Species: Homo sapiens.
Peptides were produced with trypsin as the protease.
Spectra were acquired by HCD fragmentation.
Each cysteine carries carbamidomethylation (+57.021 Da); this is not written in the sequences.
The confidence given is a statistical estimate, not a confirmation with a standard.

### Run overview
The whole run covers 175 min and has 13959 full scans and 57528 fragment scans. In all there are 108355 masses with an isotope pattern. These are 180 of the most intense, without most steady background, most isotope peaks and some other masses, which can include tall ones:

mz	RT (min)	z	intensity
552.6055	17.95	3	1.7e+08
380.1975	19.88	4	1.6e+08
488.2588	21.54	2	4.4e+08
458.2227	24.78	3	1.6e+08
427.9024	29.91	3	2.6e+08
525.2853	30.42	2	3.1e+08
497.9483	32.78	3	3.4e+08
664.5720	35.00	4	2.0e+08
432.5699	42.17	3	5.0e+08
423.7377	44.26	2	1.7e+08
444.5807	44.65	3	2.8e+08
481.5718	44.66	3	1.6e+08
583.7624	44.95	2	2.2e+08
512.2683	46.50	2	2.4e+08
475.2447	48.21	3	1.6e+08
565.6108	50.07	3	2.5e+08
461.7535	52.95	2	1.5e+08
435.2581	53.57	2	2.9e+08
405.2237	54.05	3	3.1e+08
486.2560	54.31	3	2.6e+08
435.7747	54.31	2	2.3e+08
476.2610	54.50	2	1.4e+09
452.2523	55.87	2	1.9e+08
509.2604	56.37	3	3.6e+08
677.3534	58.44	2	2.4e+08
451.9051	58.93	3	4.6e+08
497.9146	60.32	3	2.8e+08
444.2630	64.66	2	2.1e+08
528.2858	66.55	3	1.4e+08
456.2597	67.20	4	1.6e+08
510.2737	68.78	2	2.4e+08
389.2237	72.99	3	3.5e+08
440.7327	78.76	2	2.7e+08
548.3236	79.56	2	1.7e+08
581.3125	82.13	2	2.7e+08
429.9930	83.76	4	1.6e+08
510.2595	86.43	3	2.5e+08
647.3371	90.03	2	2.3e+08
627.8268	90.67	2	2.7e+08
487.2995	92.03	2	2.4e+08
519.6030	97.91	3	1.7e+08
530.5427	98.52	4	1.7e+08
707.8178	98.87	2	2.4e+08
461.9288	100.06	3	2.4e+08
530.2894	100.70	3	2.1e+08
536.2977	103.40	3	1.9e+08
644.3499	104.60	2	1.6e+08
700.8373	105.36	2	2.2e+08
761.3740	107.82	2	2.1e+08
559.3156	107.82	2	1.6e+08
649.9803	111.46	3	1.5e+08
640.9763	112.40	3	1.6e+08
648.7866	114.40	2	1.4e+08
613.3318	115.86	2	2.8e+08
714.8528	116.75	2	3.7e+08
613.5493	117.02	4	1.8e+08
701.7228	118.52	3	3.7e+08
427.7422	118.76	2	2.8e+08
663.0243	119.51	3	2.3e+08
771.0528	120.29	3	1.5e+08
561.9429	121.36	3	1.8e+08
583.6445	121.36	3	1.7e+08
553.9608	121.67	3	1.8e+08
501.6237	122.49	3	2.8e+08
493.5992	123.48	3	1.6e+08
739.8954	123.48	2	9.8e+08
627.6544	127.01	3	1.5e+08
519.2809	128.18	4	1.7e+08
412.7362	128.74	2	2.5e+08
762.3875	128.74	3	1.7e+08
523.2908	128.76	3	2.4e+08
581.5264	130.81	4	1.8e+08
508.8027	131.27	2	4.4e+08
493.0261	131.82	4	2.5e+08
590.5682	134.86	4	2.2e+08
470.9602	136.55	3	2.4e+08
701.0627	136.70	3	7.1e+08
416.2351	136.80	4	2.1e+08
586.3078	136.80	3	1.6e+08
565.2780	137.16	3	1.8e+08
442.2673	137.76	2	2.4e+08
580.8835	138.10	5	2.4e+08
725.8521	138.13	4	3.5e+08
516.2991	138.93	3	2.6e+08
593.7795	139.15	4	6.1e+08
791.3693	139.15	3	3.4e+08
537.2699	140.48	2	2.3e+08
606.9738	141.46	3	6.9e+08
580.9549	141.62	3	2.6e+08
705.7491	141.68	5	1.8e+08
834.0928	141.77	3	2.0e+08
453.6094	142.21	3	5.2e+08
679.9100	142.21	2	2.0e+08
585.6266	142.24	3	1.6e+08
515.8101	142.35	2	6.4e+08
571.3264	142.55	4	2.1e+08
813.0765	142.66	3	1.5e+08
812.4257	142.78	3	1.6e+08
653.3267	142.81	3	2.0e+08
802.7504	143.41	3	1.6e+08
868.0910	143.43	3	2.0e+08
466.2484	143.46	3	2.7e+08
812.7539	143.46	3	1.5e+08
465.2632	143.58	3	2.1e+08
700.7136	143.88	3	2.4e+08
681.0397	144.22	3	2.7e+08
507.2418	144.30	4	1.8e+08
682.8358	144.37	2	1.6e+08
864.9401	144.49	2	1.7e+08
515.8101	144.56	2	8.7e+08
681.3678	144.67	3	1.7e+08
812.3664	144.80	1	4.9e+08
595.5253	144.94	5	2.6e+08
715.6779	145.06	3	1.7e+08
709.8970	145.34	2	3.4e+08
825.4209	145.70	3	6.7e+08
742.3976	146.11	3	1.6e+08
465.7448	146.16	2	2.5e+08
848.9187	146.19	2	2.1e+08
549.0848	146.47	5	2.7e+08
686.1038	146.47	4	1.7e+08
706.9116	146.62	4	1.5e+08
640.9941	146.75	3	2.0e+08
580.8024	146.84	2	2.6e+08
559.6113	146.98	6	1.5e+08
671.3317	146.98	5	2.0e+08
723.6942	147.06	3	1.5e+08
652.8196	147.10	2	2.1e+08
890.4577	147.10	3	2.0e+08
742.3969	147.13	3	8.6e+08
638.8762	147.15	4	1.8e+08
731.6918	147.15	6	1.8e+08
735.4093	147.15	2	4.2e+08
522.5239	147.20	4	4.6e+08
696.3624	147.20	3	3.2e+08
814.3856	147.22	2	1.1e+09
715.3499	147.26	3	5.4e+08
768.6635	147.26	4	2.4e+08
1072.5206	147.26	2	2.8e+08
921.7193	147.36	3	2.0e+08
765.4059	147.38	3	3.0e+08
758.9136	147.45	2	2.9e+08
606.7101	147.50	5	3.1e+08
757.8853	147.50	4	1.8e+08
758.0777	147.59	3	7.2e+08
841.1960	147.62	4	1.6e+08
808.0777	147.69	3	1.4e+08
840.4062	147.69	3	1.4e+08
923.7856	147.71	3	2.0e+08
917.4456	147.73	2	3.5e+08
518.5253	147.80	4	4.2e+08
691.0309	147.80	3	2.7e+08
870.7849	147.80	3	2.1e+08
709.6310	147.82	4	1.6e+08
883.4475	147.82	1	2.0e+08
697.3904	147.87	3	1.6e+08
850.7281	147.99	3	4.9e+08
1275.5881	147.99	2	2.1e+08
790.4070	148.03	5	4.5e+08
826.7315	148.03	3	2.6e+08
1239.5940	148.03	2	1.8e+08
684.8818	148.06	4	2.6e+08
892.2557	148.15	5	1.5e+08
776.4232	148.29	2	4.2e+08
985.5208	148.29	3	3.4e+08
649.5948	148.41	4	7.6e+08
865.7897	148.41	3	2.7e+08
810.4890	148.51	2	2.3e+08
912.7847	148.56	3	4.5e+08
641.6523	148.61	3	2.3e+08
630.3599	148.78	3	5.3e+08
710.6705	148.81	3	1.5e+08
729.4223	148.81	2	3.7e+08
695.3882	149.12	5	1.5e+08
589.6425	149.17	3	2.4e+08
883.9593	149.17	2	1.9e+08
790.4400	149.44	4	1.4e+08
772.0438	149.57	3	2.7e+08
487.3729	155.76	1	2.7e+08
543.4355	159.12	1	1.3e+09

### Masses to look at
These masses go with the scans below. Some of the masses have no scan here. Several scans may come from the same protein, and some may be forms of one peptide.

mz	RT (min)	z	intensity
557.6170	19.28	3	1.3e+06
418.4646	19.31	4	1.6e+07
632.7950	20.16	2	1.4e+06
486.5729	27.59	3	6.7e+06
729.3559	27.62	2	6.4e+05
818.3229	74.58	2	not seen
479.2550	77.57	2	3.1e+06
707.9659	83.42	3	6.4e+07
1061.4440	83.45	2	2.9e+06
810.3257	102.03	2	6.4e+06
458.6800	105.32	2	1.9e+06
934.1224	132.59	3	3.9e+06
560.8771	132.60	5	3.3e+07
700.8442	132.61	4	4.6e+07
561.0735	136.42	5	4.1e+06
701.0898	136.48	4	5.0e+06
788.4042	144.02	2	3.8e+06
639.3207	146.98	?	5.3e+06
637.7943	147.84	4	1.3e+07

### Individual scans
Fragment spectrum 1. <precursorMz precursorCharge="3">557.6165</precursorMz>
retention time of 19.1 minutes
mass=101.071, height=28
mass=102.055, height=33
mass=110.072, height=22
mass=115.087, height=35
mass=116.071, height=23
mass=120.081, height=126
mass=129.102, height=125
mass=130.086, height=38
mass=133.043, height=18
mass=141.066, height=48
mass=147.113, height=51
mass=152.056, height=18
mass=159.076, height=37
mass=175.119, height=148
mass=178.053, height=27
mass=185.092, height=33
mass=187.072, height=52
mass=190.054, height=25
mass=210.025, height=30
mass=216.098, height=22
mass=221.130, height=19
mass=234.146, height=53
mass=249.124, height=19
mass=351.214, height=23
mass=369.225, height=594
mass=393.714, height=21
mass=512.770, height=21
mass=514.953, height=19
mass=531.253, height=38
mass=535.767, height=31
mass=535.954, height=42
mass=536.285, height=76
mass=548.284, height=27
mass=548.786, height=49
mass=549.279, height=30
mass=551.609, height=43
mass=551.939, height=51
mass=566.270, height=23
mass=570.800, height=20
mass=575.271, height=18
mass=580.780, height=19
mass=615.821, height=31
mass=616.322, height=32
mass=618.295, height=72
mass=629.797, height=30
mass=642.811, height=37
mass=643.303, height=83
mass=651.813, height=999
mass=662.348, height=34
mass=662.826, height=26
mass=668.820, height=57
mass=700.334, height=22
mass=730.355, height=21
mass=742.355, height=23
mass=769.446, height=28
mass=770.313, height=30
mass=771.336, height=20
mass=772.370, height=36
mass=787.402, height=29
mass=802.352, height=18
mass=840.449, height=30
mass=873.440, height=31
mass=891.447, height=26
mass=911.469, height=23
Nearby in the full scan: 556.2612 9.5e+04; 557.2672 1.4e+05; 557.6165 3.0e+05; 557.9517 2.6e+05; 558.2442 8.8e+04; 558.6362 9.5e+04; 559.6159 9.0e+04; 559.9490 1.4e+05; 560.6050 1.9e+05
Peak identities:
  102.06 Imm-E
  110.07 Imm-H
  175.12 y1+
  351.21 y3-H2O+
  369.23 y3+
  393.71 b7++
  512.77 b9++
  531.25 b5+
  551.61 precursor-H2O+++
  551.94 precursor-NH3+++
  570.80 y9++
  642.81 b11-H2O++
  643.30 b11-NH3++
  651.81 b11++
  700.33 b12++
Putative peptide: SSRAEVRTHYDPPR, probability 0.90
Source protein: Heterogeneous nuclear ribonucleoprotein H2 (HNRNPH2, P55795) (or a close relative)

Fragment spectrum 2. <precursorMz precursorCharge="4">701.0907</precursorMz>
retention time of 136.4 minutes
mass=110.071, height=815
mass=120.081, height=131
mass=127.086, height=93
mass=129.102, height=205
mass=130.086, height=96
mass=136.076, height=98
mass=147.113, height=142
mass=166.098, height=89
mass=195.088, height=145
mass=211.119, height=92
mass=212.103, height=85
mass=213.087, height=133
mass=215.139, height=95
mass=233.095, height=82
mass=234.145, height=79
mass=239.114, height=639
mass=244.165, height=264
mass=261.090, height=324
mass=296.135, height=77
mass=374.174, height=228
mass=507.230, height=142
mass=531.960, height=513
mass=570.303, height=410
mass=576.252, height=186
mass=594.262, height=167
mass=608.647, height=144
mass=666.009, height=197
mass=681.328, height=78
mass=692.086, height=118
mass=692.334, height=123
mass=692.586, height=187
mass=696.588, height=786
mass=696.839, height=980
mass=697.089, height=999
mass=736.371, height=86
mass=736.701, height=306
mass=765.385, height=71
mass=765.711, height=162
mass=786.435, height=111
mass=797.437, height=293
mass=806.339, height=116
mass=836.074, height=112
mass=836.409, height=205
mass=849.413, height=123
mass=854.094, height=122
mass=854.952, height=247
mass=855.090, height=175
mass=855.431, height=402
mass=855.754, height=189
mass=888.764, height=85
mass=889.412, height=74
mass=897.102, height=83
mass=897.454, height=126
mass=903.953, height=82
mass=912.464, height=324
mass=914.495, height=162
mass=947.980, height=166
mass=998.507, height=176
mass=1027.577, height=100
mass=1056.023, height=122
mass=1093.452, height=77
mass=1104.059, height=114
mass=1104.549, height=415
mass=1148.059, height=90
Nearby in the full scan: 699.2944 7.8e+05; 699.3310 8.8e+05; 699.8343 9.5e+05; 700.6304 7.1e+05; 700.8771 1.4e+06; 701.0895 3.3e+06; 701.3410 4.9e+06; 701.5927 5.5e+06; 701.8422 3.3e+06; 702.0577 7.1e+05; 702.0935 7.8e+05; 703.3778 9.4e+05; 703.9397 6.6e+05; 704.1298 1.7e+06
Peak identities:
  110.07 Imm-H
  120.08 Imm-F
  129.10 y1-H2O+
  130.09 y1-NH3+
  147.11 y1+
  211.12 a2+
  212.10 internal PN
  213.09 internal PD
  234.15 y2+
  239.11 b2+
  296.14 b3+
  507.23 b5+
  531.96 y14+++
  570.30 y15+++
  576.25 b6-H2O+
  594.26 b6+
  608.65 y16+++
  666.01 y18+++
  696.59 precursor-H2O++++
  696.84 precursor-NH3++++
  697.09 precursor-NH3++++ M+1
  736.70 y20+++
  765.71 y21+++
  797.44 y14++
  806.34 b8+
  836.07 y23+++
  836.41 y23+++ M+1
  854.95 y15++
  855.09 y24+++
  855.43 y24+++ M+1
  888.76 y25+++
  903.95 y16-NH3++
  912.46 y16++
  947.98 y17++
  998.51 y18++
  1056.02 y19++
  1093.45 b11+
  1104.55 y20++
  1148.06 y21++
Putative peptide: HTGPNSPDTAN[Deamidated]DGFVRLRGLPFGCSK, probability 0.99
Source protein: Heterogeneous nuclear ribonucleoprotein H2 (HNRNPH2, P55795) (or a close relative)

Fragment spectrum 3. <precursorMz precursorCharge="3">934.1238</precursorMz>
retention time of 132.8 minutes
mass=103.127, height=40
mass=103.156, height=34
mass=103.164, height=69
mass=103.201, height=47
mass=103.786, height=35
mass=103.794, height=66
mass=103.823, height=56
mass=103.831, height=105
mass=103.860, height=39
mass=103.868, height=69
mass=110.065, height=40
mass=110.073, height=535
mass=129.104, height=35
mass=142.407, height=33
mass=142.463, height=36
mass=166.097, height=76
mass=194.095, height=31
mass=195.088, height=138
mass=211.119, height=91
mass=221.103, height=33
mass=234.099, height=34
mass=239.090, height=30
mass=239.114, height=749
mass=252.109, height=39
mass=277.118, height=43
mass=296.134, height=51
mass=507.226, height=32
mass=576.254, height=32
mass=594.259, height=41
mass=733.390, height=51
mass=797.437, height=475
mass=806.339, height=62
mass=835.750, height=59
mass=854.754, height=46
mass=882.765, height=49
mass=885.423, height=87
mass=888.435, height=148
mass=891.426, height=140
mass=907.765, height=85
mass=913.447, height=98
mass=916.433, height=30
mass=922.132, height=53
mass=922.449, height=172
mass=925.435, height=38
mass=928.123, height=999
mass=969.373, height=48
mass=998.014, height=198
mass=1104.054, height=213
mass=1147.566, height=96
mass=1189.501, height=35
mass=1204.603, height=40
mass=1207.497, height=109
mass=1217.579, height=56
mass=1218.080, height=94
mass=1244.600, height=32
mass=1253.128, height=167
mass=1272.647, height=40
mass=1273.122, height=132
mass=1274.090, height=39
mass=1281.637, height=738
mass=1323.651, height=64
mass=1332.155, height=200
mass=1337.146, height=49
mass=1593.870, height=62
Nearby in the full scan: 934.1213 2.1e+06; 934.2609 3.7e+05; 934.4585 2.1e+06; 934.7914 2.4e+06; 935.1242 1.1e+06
Compared with scan 2, this peptide measures about 0.98 Da lighter. Shared peaks include that scan's b2+, b3+, b5+, b6+, b8+ and y14++. Moved by the same mass, divided by the ion's charge: that scan's y18++ to 998.01, y20++ to 1104.05, y21++ to 1147.57, y23+++ to 835.75, y24+++ to 854.75.
Peak identities:
  110.07 Imm-H
  129.10 y1-H2O+
  211.12 a2+
  221.10 b2-H2O+
  239.11 b2+
  296.13 b3+
  507.23 b5+
  576.25 b6-H2O+
  594.26 b6+
  797.44 y14++
  806.34 b8+
  835.75 y23+++
  854.75 y24+++
  888.44 y25+++
  928.12 precursor-H2O+++
  998.01 y18++
  1104.05 y20++
  1147.57 y21++
  1189.50 b12-H2O+
  1204.60 y22++
  1207.50 b12+
  1244.60 y23-NH3++
  1253.13 y23++
  1272.65 y24-H2O++
  1273.12 y24-NH3++
  1281.64 y24++
  1323.65 y25-NH3++
  1332.16 y25++
  1593.87 y14+
Putative peptide: HTGPNSPDTANDGFVRLRGLPFGCSK, probability 0.90
Source protein: Heterogeneous nuclear ribonucleoprotein H2 (HNRNPH2, P55795) (or a close relative)

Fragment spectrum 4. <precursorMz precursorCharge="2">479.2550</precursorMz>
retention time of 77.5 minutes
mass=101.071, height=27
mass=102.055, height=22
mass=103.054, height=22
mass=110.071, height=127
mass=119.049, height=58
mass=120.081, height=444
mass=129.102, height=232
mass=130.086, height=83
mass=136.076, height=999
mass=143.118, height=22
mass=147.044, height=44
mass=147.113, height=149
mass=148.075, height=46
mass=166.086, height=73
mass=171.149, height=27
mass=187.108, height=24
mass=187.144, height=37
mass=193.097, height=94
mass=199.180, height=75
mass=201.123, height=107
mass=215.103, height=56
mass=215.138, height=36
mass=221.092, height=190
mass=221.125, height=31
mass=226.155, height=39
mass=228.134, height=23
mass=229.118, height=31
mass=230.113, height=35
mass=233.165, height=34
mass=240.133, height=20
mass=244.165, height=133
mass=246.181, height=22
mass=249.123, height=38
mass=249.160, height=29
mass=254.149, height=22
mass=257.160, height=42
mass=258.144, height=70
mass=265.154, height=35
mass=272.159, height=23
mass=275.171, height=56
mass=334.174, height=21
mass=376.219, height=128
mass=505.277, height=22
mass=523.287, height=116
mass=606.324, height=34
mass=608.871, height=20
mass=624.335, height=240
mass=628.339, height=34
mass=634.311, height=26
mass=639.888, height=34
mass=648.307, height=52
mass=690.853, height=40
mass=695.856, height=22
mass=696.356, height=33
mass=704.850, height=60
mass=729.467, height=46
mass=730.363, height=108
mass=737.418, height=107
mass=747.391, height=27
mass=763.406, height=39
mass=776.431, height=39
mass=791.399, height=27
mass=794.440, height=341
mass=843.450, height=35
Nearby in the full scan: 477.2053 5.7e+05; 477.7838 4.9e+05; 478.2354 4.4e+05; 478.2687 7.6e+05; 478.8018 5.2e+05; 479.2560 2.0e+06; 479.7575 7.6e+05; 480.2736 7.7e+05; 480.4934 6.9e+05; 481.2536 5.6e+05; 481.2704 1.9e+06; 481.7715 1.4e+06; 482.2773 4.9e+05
Peak identities:
  101.07 Imm-Q
  120.08 Imm-F
  129.10 y1-H2O+
  130.09 y1-NH3+
  136.08 Imm-Y
  147.11 y1+
  187.14 internal LT-CO
  193.10 a2+
  215.14 internal LT
  221.09 b2+
  230.11 internal TQ
  249.12 internal TF
  254.15 internal GLT-H2O
  257.16 y2-H2O+
  258.14 y2-NH3+
  272.16 internal GLT
  275.17 y2+
  334.17 b3+
  376.22 y3+
  505.28 y4-H2O+
  523.29 y4+
  606.32 y5-H2O+
  624.34 y5+
  737.42 y6+
  776.43 y7-H2O+
  794.44 y7+
Putative peptide: YGLTFTQK, probability 0.99
Source protein: Non-selective voltage-gated ion channel VDAC3 (VDAC3, Q9Y277)

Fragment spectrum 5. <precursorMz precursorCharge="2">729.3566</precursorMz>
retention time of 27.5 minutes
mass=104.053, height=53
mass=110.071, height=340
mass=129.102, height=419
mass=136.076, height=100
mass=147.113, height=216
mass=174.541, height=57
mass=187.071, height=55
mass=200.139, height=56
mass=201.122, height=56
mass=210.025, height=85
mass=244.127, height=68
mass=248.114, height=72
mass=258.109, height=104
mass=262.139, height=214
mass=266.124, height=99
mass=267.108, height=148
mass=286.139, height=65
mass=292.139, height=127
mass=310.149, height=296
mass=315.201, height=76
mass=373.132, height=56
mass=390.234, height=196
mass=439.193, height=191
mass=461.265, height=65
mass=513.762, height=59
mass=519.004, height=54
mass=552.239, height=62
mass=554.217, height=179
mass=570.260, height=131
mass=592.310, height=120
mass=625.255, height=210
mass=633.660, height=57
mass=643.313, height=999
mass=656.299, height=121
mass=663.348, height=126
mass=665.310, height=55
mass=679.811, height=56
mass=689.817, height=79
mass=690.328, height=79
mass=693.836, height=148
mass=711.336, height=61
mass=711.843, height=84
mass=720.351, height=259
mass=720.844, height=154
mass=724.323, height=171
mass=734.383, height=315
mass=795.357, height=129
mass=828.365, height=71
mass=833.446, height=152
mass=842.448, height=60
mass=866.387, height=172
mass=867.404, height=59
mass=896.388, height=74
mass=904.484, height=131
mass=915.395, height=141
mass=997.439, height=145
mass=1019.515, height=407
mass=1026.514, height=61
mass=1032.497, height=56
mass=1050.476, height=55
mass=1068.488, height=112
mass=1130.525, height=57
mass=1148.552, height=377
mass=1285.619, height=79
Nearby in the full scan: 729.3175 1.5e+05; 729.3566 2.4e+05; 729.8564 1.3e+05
Peak identities:
  104.05 Imm-M
  110.07 Imm-H
  129.10 y1-H2O+
  147.11 y1+
  187.07 internal DA
  200.14 internal AK
  244.13 y2-H2O+
  262.14 y2+
  267.11 internal HE
  286.14 internal DAV
  292.14 b3-H2O+
  310.15 b3+
  390.23 y3+
  439.19 b4+
  461.27 y4+
  554.22 b5+
  592.31 y5+
  625.26 b6+
  643.31 y12++
  656.30 b13++
  663.35 y6+
  693.84 y13++
  720.35 precursor-H2O++
  720.84 precursor-NH3++
  724.32 b7+
  734.38 y7+
  795.36 b8+
  833.45 y8+
  866.39 b9+
  904.48 y9+
  997.44 b10+
  1019.52 y10+
  1050.48 b11-H2O+
  1068.49 b11+
  1148.55 y11+
  1285.62 y12+
Putative peptide: ATHEDAVAAMAKDK, probability 0.99
Source protein: Heterogeneous nuclear ribonucleoprotein H2 (HNRNPH2, P55795)

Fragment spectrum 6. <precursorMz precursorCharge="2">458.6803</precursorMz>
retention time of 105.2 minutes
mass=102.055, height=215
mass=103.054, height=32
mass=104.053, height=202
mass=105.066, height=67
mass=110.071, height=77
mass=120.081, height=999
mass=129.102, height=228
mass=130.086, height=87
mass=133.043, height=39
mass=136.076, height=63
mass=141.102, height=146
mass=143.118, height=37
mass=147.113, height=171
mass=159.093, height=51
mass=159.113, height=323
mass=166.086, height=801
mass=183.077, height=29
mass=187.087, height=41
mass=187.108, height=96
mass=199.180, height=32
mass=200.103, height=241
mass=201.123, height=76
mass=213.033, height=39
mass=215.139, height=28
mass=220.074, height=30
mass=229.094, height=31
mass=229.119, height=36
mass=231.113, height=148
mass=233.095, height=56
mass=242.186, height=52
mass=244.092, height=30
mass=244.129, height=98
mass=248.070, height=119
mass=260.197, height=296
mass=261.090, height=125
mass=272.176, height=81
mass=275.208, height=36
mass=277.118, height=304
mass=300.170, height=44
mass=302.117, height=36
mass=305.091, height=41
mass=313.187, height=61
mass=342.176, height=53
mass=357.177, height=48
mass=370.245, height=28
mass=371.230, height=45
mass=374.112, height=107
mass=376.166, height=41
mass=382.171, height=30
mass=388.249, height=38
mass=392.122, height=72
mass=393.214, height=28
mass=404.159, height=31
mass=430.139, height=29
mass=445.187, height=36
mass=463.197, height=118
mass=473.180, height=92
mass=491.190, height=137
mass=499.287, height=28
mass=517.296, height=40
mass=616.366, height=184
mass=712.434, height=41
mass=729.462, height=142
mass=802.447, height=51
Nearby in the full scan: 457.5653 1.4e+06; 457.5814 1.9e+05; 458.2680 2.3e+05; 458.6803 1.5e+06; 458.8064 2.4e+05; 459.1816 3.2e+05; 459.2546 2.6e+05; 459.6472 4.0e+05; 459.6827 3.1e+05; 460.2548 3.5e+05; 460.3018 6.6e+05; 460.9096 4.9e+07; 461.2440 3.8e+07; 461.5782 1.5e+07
Peak identities:
  102.06 Imm-E
  104.05 Imm-M
  120.08 Imm-F
  133.04 Imm-C(cam)
  166.09 y1+
  220.07 a2+
  244.13 internal SGV
  248.07 b2+
  277.12 y2-H2O+
  305.09 internal CSG
  374.11 b4-H2O+
  392.12 b4+
  404.16 internal CSGV
  463.20 a5+
  473.18 b5-H2O+
  491.19 b5+
Putative peptide: SCSGVMEF, probability 0.95
Source protein: a variant or close relative of Non-selective voltage-gated ion channel VDAC3 (VDAC3, Q9Y277)

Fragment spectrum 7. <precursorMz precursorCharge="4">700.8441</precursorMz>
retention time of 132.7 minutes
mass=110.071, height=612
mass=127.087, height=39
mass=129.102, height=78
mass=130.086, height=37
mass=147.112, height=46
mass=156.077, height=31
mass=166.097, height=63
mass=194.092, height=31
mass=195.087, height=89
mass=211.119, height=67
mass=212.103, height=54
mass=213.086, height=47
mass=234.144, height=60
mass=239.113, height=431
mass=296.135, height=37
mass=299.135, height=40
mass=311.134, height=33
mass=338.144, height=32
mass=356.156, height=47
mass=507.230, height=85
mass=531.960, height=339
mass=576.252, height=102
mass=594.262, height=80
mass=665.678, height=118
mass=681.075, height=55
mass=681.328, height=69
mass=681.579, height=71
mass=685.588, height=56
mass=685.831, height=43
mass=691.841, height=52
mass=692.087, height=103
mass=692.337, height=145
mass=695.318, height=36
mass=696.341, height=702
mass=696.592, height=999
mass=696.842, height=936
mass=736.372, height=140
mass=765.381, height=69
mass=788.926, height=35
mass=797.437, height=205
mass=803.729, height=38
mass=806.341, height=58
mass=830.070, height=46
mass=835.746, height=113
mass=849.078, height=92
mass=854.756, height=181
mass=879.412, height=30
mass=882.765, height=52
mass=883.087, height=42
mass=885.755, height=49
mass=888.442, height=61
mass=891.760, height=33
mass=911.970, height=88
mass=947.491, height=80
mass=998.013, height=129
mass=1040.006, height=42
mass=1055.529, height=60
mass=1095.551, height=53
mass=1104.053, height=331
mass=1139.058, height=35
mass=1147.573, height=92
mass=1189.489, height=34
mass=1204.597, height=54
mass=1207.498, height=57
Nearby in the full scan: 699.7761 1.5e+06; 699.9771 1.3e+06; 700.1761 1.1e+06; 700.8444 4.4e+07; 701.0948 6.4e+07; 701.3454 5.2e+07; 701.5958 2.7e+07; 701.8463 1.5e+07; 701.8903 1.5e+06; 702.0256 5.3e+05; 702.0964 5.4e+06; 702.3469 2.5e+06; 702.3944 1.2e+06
Same neutral mass as scan 3, in a different charge state and at about the same time. Shared peaks include scan 3's y14++, y18++, y20++, y21++, y22++, y23+++, y24+++ and y25+++.
Peak identities:
  110.07 Imm-H
  129.10 y1-H2O+
  130.09 y1-NH3+
  147.11 y1+
  211.12 a2+
  212.10 internal PN
  213.09 internal PD
  234.14 y2+
  239.11 b2+
  296.14 b3+
  299.14 internal PNS
  356.16 internal GPNS
  507.23 b5+
  531.96 y14+++
  576.25 b6-H2O+
  594.26 b6+
  665.68 y18+++
  695.32 y6+
  696.34 precursor-H2O++++
  696.59 precursor-NH3++++
  696.84 precursor-NH3++++ M+1
  736.37 y20+++
  765.38 y21+++
  788.93 y14-NH3++
  797.44 y14++
  806.34 b8+
  835.75 y23+++
  854.76 y24+++
  888.44 y25+++
  911.97 y16++
  947.49 y17++
  998.01 y18++
  1055.53 y19++
  1104.05 y20++
  1139.06 y21-NH3++
  1147.57 y21++
  1189.49 b12-H2O+
  1204.60 y22++
  1207.50 b12+
Putative peptide: HTGPNSPDTANDGFVRLRGLPFGCSK, probability 0.99
Source protein: Heterogeneous nuclear ribonucleoprotein H2 (HNRNPH2, P55795) (or a close relative)

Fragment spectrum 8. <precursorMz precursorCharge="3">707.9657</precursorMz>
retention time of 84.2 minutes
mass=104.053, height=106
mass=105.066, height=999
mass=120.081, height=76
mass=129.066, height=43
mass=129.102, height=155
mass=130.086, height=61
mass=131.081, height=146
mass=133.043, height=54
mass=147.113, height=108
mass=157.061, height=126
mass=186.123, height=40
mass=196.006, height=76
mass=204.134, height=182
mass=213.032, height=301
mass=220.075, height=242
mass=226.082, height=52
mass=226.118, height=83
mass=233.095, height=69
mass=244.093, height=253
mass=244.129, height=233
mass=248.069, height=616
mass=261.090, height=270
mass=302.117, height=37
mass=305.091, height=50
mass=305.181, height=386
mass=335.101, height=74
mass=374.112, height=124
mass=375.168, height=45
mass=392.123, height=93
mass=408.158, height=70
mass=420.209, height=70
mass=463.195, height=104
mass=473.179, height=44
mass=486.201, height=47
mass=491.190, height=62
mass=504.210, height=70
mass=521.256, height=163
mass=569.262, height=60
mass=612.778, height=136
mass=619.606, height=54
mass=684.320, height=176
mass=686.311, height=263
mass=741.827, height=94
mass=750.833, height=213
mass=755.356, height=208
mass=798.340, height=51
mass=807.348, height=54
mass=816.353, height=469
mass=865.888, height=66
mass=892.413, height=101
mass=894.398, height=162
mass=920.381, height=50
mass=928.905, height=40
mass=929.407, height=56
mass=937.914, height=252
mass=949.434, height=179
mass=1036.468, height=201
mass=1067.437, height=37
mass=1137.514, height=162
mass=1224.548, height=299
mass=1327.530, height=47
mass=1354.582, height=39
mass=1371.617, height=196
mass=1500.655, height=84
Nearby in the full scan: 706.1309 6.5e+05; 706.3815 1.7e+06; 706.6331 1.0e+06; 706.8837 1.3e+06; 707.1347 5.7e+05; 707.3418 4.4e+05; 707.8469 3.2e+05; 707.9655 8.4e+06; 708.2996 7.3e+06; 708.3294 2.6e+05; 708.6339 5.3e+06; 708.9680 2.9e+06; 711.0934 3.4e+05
Relative to scan 6, the neutral mass is about 1205.53 Da heavier. The peaks in common include scan 6's b2+, b4+ and b5+. Shifted by that mass: that scan's y1+ to 1371.62 (y13+ here).
Peak identities:
  104.05 Imm-M
  120.08 Imm-F
  129.10 y1-H2O+
  130.09 y1-NH3+
  133.04 Imm-C(cam)
  147.11 y1+
  186.12 y2-H2O+
  204.13 y2+
  220.08 a2+
  226.12 internal SGV-H2O
  233.10 internal ME-CO
  244.13 internal SGV
  248.07 b2+
  261.09 internal ME
  305.09 internal CSG
  305.18 y3+
  335.10 b3+
  374.11 b4-H2O+
  375.17 internal SGVM
  392.12 b4+
  408.16 internal MEF
  420.21 y4+
  463.20 a5+
  473.18 b5-H2O+
  491.19 b5+
  521.26 y5+
  569.26 y11++
  612.78 y12++
  684.32 y6+
  686.31 y13++
  741.83 y14-H2O++
  750.83 y14++
  755.36 y7+
  807.35 y15-H2O++
  816.35 y15++
  865.89 y16++
  892.41 y8+
  894.40 y17++
  928.91 y18-H2O++
  929.41 y18-NH3++
  937.91 y18++
  949.43 y9+
  1036.47 y10+
  1137.51 y11+
  1224.55 y12+
  1354.58 y13-NH3+
  1371.62 y13+
  1500.66 y14+
Putative peptide: SCSGVMEFSTSGHAYTDTGK, probability 0.99
Source protein: a variant or close relative of Non-selective voltage-gated ion channel VDAC3 (VDAC3, Q9Y277)

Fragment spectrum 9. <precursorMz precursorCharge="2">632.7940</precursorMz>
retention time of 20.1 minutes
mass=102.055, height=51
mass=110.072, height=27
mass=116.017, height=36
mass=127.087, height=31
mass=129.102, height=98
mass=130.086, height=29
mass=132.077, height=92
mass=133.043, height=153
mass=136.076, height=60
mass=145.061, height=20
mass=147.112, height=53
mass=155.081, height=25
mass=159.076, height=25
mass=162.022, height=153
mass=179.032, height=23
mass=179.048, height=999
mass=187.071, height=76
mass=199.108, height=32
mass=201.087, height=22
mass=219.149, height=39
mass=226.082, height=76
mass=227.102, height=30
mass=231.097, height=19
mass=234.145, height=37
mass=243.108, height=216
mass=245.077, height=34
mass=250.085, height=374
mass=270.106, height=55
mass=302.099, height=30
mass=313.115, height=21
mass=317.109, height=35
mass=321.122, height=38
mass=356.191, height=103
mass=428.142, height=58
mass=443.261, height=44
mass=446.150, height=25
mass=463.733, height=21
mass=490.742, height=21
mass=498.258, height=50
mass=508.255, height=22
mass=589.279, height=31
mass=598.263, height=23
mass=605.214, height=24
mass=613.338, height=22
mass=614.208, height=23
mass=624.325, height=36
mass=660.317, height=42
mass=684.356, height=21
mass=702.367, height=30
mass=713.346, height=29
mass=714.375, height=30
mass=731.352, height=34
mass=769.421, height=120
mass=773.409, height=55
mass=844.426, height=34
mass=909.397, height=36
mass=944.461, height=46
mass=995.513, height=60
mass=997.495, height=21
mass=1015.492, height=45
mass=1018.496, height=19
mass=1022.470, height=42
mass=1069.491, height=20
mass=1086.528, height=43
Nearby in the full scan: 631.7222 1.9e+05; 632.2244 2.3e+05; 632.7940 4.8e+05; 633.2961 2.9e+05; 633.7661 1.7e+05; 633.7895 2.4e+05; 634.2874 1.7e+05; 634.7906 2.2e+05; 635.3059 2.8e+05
Peak identities:
  102.06 Imm-E
  133.04 Imm-C(cam)
  179.05 y1+
  201.09 internal EA
  226.08 b2-NH3+
  231.10 internal ET
  243.11 b2+
  250.09 y2+
  321.12 y3+
  356.19 b3+
  463.73 b8-H2O++
  508.26 b9++
  714.38 b6+
  909.40 y8+
  944.46 b8+
  997.50 b9-H2O+
  1015.49 b9+
  1022.47 y9+
  1086.53 b10+
Putative peptide: NQLKETTEAAC, probability 0.99
Source protein: Glutathione S-transferase kappa 1 (GSTK1, Q9Y2Q3)

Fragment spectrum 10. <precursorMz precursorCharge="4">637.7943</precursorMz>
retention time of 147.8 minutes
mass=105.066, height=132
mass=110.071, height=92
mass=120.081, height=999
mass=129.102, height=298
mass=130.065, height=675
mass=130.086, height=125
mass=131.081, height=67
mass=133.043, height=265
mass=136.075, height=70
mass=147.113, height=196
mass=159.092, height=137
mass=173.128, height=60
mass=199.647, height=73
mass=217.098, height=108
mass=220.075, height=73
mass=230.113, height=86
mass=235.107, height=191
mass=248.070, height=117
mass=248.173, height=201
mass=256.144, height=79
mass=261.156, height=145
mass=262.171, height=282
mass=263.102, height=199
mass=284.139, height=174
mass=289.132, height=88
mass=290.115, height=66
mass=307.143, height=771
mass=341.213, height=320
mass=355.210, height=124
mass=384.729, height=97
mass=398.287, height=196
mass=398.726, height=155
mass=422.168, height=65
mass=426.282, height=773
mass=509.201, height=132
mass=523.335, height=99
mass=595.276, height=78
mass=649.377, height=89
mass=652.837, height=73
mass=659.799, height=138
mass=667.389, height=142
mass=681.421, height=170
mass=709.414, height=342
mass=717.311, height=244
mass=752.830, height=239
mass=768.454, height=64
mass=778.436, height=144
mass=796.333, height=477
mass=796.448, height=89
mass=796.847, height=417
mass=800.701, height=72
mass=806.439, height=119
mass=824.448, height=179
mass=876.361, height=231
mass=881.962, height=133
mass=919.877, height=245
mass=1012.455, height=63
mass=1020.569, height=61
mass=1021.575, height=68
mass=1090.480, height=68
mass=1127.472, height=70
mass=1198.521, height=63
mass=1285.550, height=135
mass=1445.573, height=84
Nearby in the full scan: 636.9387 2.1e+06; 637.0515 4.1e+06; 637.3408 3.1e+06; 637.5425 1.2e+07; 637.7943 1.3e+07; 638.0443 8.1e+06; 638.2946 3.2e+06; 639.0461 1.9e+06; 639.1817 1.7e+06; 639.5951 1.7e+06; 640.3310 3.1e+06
Peak identities:
  120.08 b2-NH3++
  129.10 y1-H2O+
  130.09 y1-NH3+
  133.04 Imm-C(cam)
  147.11 y1+
  159.09 Imm-W
  217.10 internal FS-H2O
  220.08 internal SC-CO
  235.11 internal FS
  248.07 internal SC
  256.14 internal PW-CO
  262.17 b5++
  284.14 internal PW
  289.13 y2-H2O+
  290.12 y2-NH3+
  307.14 y2+
  355.21 b6++
  398.29 a4+
  398.73 b7++
  422.17 y3+
  426.28 b4+
  509.20 y4+
  523.34 b5+
  595.28 y9++
  659.80 y10++
  681.42 a6+
  709.41 b6+
  717.31 y11++
  752.83 y12++
  768.45 a7+
  778.44 b7-H2O+
  796.45 b7+
  876.36 y14++
  919.88 y15++
  1090.48 y8+
Putative peptide: VRGLPWSCSADEVMRFFSDCK at M+1, probability 0.99
Source protein: Heterogeneous nuclear ribonucleoprotein H2 (HNRNPH2, P55795)

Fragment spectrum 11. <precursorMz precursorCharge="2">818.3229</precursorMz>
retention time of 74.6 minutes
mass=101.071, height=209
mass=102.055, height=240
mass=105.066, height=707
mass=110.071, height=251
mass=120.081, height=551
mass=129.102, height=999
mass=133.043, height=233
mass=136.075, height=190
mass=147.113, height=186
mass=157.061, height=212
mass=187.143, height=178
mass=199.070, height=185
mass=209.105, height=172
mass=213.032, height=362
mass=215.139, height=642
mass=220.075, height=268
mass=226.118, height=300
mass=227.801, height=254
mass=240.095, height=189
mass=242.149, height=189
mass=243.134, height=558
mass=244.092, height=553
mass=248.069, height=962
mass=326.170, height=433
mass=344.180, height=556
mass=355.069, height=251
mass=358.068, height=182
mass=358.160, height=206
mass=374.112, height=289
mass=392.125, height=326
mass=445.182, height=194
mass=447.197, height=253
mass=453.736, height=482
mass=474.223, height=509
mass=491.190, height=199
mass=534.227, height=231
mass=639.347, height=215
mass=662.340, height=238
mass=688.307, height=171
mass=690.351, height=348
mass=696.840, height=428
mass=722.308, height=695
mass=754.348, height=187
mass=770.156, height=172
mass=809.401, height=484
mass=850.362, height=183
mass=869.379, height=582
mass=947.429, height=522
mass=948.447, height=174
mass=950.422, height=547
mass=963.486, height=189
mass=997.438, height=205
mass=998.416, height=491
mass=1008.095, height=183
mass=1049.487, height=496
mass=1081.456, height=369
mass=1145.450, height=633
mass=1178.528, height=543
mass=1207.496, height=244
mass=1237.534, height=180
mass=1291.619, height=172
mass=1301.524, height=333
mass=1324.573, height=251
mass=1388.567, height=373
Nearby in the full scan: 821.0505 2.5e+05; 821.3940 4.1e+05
Against scan 8, this peptide measures about 486.24 Da lighter. Recurring here: scan 8's b2+, b4+ and b5+.
Peak identities:
  102.06 Imm-E
  110.07 Imm-H
  120.08 Imm-F
  133.04 Imm-C(cam)
  136.08 Imm-Y
  220.08 a2+
  248.07 b2+
  374.11 b4-H2O+
  392.13 b4+
  447.20 y4+
  491.19 b5+
  534.23 y5+
  722.31 y7+
  869.38 y8+
  998.42 y9+
  1081.46 y10-CH4SO+
  1145.45 y10+
  1324.57 y13-CH4SO+
  1388.57 y13+
Putative peptide: SCSGVM[Oxidation]EFSTSGHAY, probability 0.99
Source protein: a variant or close relative of Non-selective voltage-gated ion channel VDAC3 (VDAC3, Q9Y277)

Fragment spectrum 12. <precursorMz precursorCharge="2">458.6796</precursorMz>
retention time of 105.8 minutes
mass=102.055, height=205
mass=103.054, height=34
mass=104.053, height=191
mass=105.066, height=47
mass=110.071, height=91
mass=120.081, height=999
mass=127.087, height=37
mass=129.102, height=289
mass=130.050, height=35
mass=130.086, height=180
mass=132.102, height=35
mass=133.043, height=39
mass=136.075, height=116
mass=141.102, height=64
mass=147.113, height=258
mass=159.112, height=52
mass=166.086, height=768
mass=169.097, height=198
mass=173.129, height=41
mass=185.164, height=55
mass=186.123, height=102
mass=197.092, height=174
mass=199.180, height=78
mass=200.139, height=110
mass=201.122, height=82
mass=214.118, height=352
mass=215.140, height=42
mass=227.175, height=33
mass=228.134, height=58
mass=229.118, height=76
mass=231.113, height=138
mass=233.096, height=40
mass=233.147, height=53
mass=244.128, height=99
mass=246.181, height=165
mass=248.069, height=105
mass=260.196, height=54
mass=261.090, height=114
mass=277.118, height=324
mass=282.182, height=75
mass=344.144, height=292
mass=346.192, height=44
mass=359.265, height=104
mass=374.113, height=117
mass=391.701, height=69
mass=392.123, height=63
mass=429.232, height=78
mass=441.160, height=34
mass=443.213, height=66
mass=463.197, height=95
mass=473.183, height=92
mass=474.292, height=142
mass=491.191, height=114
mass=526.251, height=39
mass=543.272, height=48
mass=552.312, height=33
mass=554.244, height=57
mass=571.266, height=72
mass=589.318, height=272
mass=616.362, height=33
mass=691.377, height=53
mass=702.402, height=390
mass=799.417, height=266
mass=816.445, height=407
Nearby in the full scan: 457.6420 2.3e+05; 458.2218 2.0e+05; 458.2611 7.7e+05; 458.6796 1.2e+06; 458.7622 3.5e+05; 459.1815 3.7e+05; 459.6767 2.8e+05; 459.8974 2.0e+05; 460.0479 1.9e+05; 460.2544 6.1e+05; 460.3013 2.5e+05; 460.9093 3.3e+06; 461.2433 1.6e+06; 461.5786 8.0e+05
Same precursor as scan 6. Shared peaks include scan 6's b2+, b4+, b5+ and y1+.
Peak identities:
  102.06 Imm-E
  104.05 Imm-M
  120.08 Imm-F
  133.04 Imm-C(cam)
  166.09 y1+
  244.13 internal SGV
  248.07 b2+
  277.12 y2-H2O+
  374.11 b4-H2O+
  392.12 b4+
  463.20 a5+
  473.18 b5-H2O+
  491.19 b5+
Putative peptide: SCSGVMEF, probability 0.95
Source protein: a variant or close relative of Non-selective voltage-gated ion channel VDAC3 (VDAC3, Q9Y277)

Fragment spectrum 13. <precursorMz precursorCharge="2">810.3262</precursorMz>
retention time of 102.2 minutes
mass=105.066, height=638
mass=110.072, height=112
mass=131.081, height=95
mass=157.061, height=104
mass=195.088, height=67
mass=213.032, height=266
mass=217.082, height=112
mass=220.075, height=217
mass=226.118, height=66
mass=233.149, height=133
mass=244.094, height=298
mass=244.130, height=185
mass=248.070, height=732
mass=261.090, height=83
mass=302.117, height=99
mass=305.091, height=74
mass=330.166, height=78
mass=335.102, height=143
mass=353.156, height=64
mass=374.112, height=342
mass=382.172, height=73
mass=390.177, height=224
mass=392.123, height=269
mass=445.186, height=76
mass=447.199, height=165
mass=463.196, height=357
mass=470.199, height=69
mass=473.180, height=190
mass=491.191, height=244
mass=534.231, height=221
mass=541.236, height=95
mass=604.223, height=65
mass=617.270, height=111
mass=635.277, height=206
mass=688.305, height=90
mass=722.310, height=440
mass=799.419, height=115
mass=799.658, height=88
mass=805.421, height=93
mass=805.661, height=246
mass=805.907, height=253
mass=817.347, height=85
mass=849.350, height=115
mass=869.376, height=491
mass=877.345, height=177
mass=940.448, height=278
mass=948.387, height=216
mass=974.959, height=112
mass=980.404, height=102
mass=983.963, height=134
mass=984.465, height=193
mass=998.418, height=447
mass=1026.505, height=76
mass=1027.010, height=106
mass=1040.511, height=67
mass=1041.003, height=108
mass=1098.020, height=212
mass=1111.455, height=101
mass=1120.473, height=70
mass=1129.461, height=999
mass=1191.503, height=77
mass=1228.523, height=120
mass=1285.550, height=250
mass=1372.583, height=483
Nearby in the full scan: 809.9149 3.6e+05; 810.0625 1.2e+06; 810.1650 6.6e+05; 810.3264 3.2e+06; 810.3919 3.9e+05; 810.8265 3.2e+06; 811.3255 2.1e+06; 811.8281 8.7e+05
Compared with scan 11, the neutral mass is about 15.99 Da lighter. Recurring here: scan 11's b2+, b4+, b5+, y4+, y5+, y7+, y8+ and y9+. Moved by the same mass: scan 11's y10+ to 1129.46, y13+ to 1372.58.
Peak identities:
  110.07 Imm-H
  195.09 internal GH
  220.08 a2+
  226.12 internal SGV-H2O
  244.13 internal SGV
  248.07 b2+
  261.09 internal ME
  305.09 internal CSG
  335.10 b3+
  353.16 internal SGHA
  374.11 b4-H2O+
  390.18 y3+
  392.12 b4+
  447.20 y4+
  463.20 a5+
  473.18 b5-H2O+
  491.19 b5+
  534.23 y5+
  604.22 b6-H2O+
  617.27 y6-H2O+
  635.28 y6+
  722.31 y7+
  869.38 y8+
  980.40 y9-H2O+
  998.42 y9+
  1111.46 y10-H2O+
  1129.46 y10+
  1228.52 y11+
  1285.55 y12+
  1372.58 y13+
Putative peptide: SCSGVMEFSTSGHAY, probability 0.99
Source protein: a variant or close relative of Non-selective voltage-gated ion channel VDAC3 (VDAC3, Q9Y277)

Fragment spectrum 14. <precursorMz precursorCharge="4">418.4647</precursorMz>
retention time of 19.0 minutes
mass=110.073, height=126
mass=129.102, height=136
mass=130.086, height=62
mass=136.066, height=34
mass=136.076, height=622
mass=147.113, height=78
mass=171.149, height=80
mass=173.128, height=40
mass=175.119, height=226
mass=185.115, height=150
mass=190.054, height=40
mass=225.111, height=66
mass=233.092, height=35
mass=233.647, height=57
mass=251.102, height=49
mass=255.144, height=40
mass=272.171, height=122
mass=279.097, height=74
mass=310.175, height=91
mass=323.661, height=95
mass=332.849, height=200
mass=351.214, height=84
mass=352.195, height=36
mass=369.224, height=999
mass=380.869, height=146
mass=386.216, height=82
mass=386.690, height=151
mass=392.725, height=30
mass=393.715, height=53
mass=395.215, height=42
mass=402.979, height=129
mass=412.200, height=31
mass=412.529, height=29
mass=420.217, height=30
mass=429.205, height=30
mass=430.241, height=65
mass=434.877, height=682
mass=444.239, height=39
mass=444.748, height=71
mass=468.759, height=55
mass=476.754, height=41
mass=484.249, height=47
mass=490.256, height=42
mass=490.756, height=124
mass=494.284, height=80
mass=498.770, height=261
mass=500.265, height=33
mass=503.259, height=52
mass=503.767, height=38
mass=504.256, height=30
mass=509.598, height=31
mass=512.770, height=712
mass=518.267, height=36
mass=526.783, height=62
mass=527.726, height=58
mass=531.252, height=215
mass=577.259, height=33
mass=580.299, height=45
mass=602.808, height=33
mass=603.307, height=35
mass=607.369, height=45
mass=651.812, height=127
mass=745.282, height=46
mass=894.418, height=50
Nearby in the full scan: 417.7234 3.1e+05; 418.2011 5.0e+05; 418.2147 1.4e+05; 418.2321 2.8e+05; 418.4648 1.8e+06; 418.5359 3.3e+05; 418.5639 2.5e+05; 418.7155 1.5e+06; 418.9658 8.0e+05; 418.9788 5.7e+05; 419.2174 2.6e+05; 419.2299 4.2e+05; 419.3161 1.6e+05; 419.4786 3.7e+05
Same neutral mass as scan 1, in a different charge state and at about the same time. Shared peaks include that scan's b5+, b7++, b9++, b11++, y1+ and y3+.
Peak identities:
  110.07 Imm-H
  136.08 Imm-Y
  175.12 y1+
  185.12 y3++
  251.10 internal YD-CO
  255.14 y2-NH3+
  272.17 y2+
  279.10 internal YD
  351.21 y3-H2O+
  352.20 y3-NH3+
  369.22 y3+
  380.87 y9+++
  393.72 b7++
  395.22 internal RTH
  434.88 b11+++
  444.24 b8++
  484.25 y4+
  494.28 internal VRTH
  503.26 a5+
  503.77 b9-H2O++
  504.26 b9-NH3++
  512.77 b9++
  531.25 b5+
  651.81 b11++
Putative peptide: SSRAEVRTHYDPPR, probability 0.99
Source protein: Heterogeneous nuclear ribonucleoprotein H2 (HNRNPH2, P55795) (or a close relative)

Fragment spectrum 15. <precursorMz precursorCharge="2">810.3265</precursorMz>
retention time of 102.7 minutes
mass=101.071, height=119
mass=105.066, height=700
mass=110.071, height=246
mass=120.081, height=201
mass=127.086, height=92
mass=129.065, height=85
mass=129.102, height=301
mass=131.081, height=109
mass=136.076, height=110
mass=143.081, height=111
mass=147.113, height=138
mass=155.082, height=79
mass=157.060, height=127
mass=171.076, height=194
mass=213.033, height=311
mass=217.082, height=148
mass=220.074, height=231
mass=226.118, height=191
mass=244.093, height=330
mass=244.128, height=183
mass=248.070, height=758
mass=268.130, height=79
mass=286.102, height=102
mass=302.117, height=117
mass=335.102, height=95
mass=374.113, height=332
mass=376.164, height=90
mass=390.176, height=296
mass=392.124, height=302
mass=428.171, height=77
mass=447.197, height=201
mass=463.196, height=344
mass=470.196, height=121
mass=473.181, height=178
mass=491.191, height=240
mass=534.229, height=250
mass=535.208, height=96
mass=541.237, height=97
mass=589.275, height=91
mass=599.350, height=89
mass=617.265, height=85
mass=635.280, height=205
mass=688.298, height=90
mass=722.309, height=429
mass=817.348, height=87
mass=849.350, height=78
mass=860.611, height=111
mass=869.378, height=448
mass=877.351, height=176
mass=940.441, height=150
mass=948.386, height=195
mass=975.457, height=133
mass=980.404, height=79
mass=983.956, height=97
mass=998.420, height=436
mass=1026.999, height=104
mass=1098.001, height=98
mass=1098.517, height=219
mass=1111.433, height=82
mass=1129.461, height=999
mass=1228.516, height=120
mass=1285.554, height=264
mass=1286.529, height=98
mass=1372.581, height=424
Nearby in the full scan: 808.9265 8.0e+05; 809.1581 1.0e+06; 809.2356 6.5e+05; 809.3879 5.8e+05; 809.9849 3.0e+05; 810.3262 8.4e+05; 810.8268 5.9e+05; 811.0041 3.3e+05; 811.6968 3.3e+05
Same precursor as scan 13. Recurring here: that scan's y5+, y6+, y7+, y8+, y9+, y10+, y12+ and y13+.
Peak identities:
  110.07 Imm-H
  120.08 Imm-F
  136.08 Imm-Y
  220.07 a2+
  226.12 internal SGV-H2O
  244.13 internal SGV
  248.07 b2+
  335.10 b3+
  374.11 b4-H2O+
  390.18 y3+
  392.12 b4+
  447.20 y4+
  463.20 a5+
  473.18 b5-H2O+
  491.19 b5+
  534.23 y5+
  617.27 y6-H2O+
  635.28 y6+
  722.31 y7+
  869.38 y8+
  980.40 y9-H2O+
  998.42 y9+
  1129.46 y10+
  1285.55 y12+
  1372.58 y13+
Putative peptide: SCSGVMEFSTSGHAY, probability 0.99
Source protein: a variant or close relative of Non-selective voltage-gated ion channel VDAC3 (VDAC3, Q9Y277)

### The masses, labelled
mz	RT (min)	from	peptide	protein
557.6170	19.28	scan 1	SSRAEVRTHYDPPR	HNRNPH2 (or a close relative)
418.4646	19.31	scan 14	SSRAEVRTHYDPPR	HNRNPH2 (or a close relative)
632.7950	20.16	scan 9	NQLKETTEAAC	GSTK1
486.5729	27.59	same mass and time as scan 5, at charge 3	ATHEDAVAAMAKDK	HNRNPH2
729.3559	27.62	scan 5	ATHEDAVAAMAKDK	HNRNPH2
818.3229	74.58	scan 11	SCSGVM[Oxidation]EFSTSGHAY	a variant or close relative of VDAC3
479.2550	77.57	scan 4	YGLTFTQK	VDAC3
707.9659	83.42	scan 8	SCSGVMEFSTSGHAYTDTGK	a variant or close relative of VDAC3
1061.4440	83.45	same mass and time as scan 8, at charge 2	SCSGVMEFSTSGHAYTDTGK	a variant or close relative of VDAC3
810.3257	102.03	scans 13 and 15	SCSGVMEFSTSGHAY	a variant or close relative of VDAC3
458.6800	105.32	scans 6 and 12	SCSGVMEF	a variant or close relative of VDAC3
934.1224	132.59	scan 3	HTGPNSPDTANDGFVRLRGLPFGCSK	HNRNPH2 (or a close relative)
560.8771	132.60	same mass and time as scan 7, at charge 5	HTGPNSPDTANDGFVRLRGLPFGCSK	HNRNPH2 (or a close relative)
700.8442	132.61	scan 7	HTGPNSPDTANDGFVRLRGLPFGCSK	HNRNPH2 (or a close relative)
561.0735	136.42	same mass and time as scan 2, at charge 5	HTGPNSPDTAN[Deamidated]DGFVRLRGLPFGCSK	HNRNPH2 (or a close relative)
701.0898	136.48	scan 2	HTGPNSPDTAN[Deamidated]DGFVRLRGLPFGCSK	HNRNPH2 (or a close relative)
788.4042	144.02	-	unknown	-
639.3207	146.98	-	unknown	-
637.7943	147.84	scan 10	VRGLPWSCSADEVMRFFSDCK at M+1	HNRNPH2

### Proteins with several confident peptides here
- Scans 1, 2, 3, 5, 7, 10 and 14: 4 peptides of Heterogeneous nuclear ribonucleoprotein H2 (HNRNPH2, P55795). These scans cover residues 15-35, 99-124, 186-199 and 336-349 of its 449 residues. 2 of the peptides could also come from a close relative.
- Scans 4, 6, 8, 11, 12, 13 and 15: 4 peptides of Non-selective voltage-gated ion channel VDAC3 (VDAC3, Q9Y277) or of its close relatives.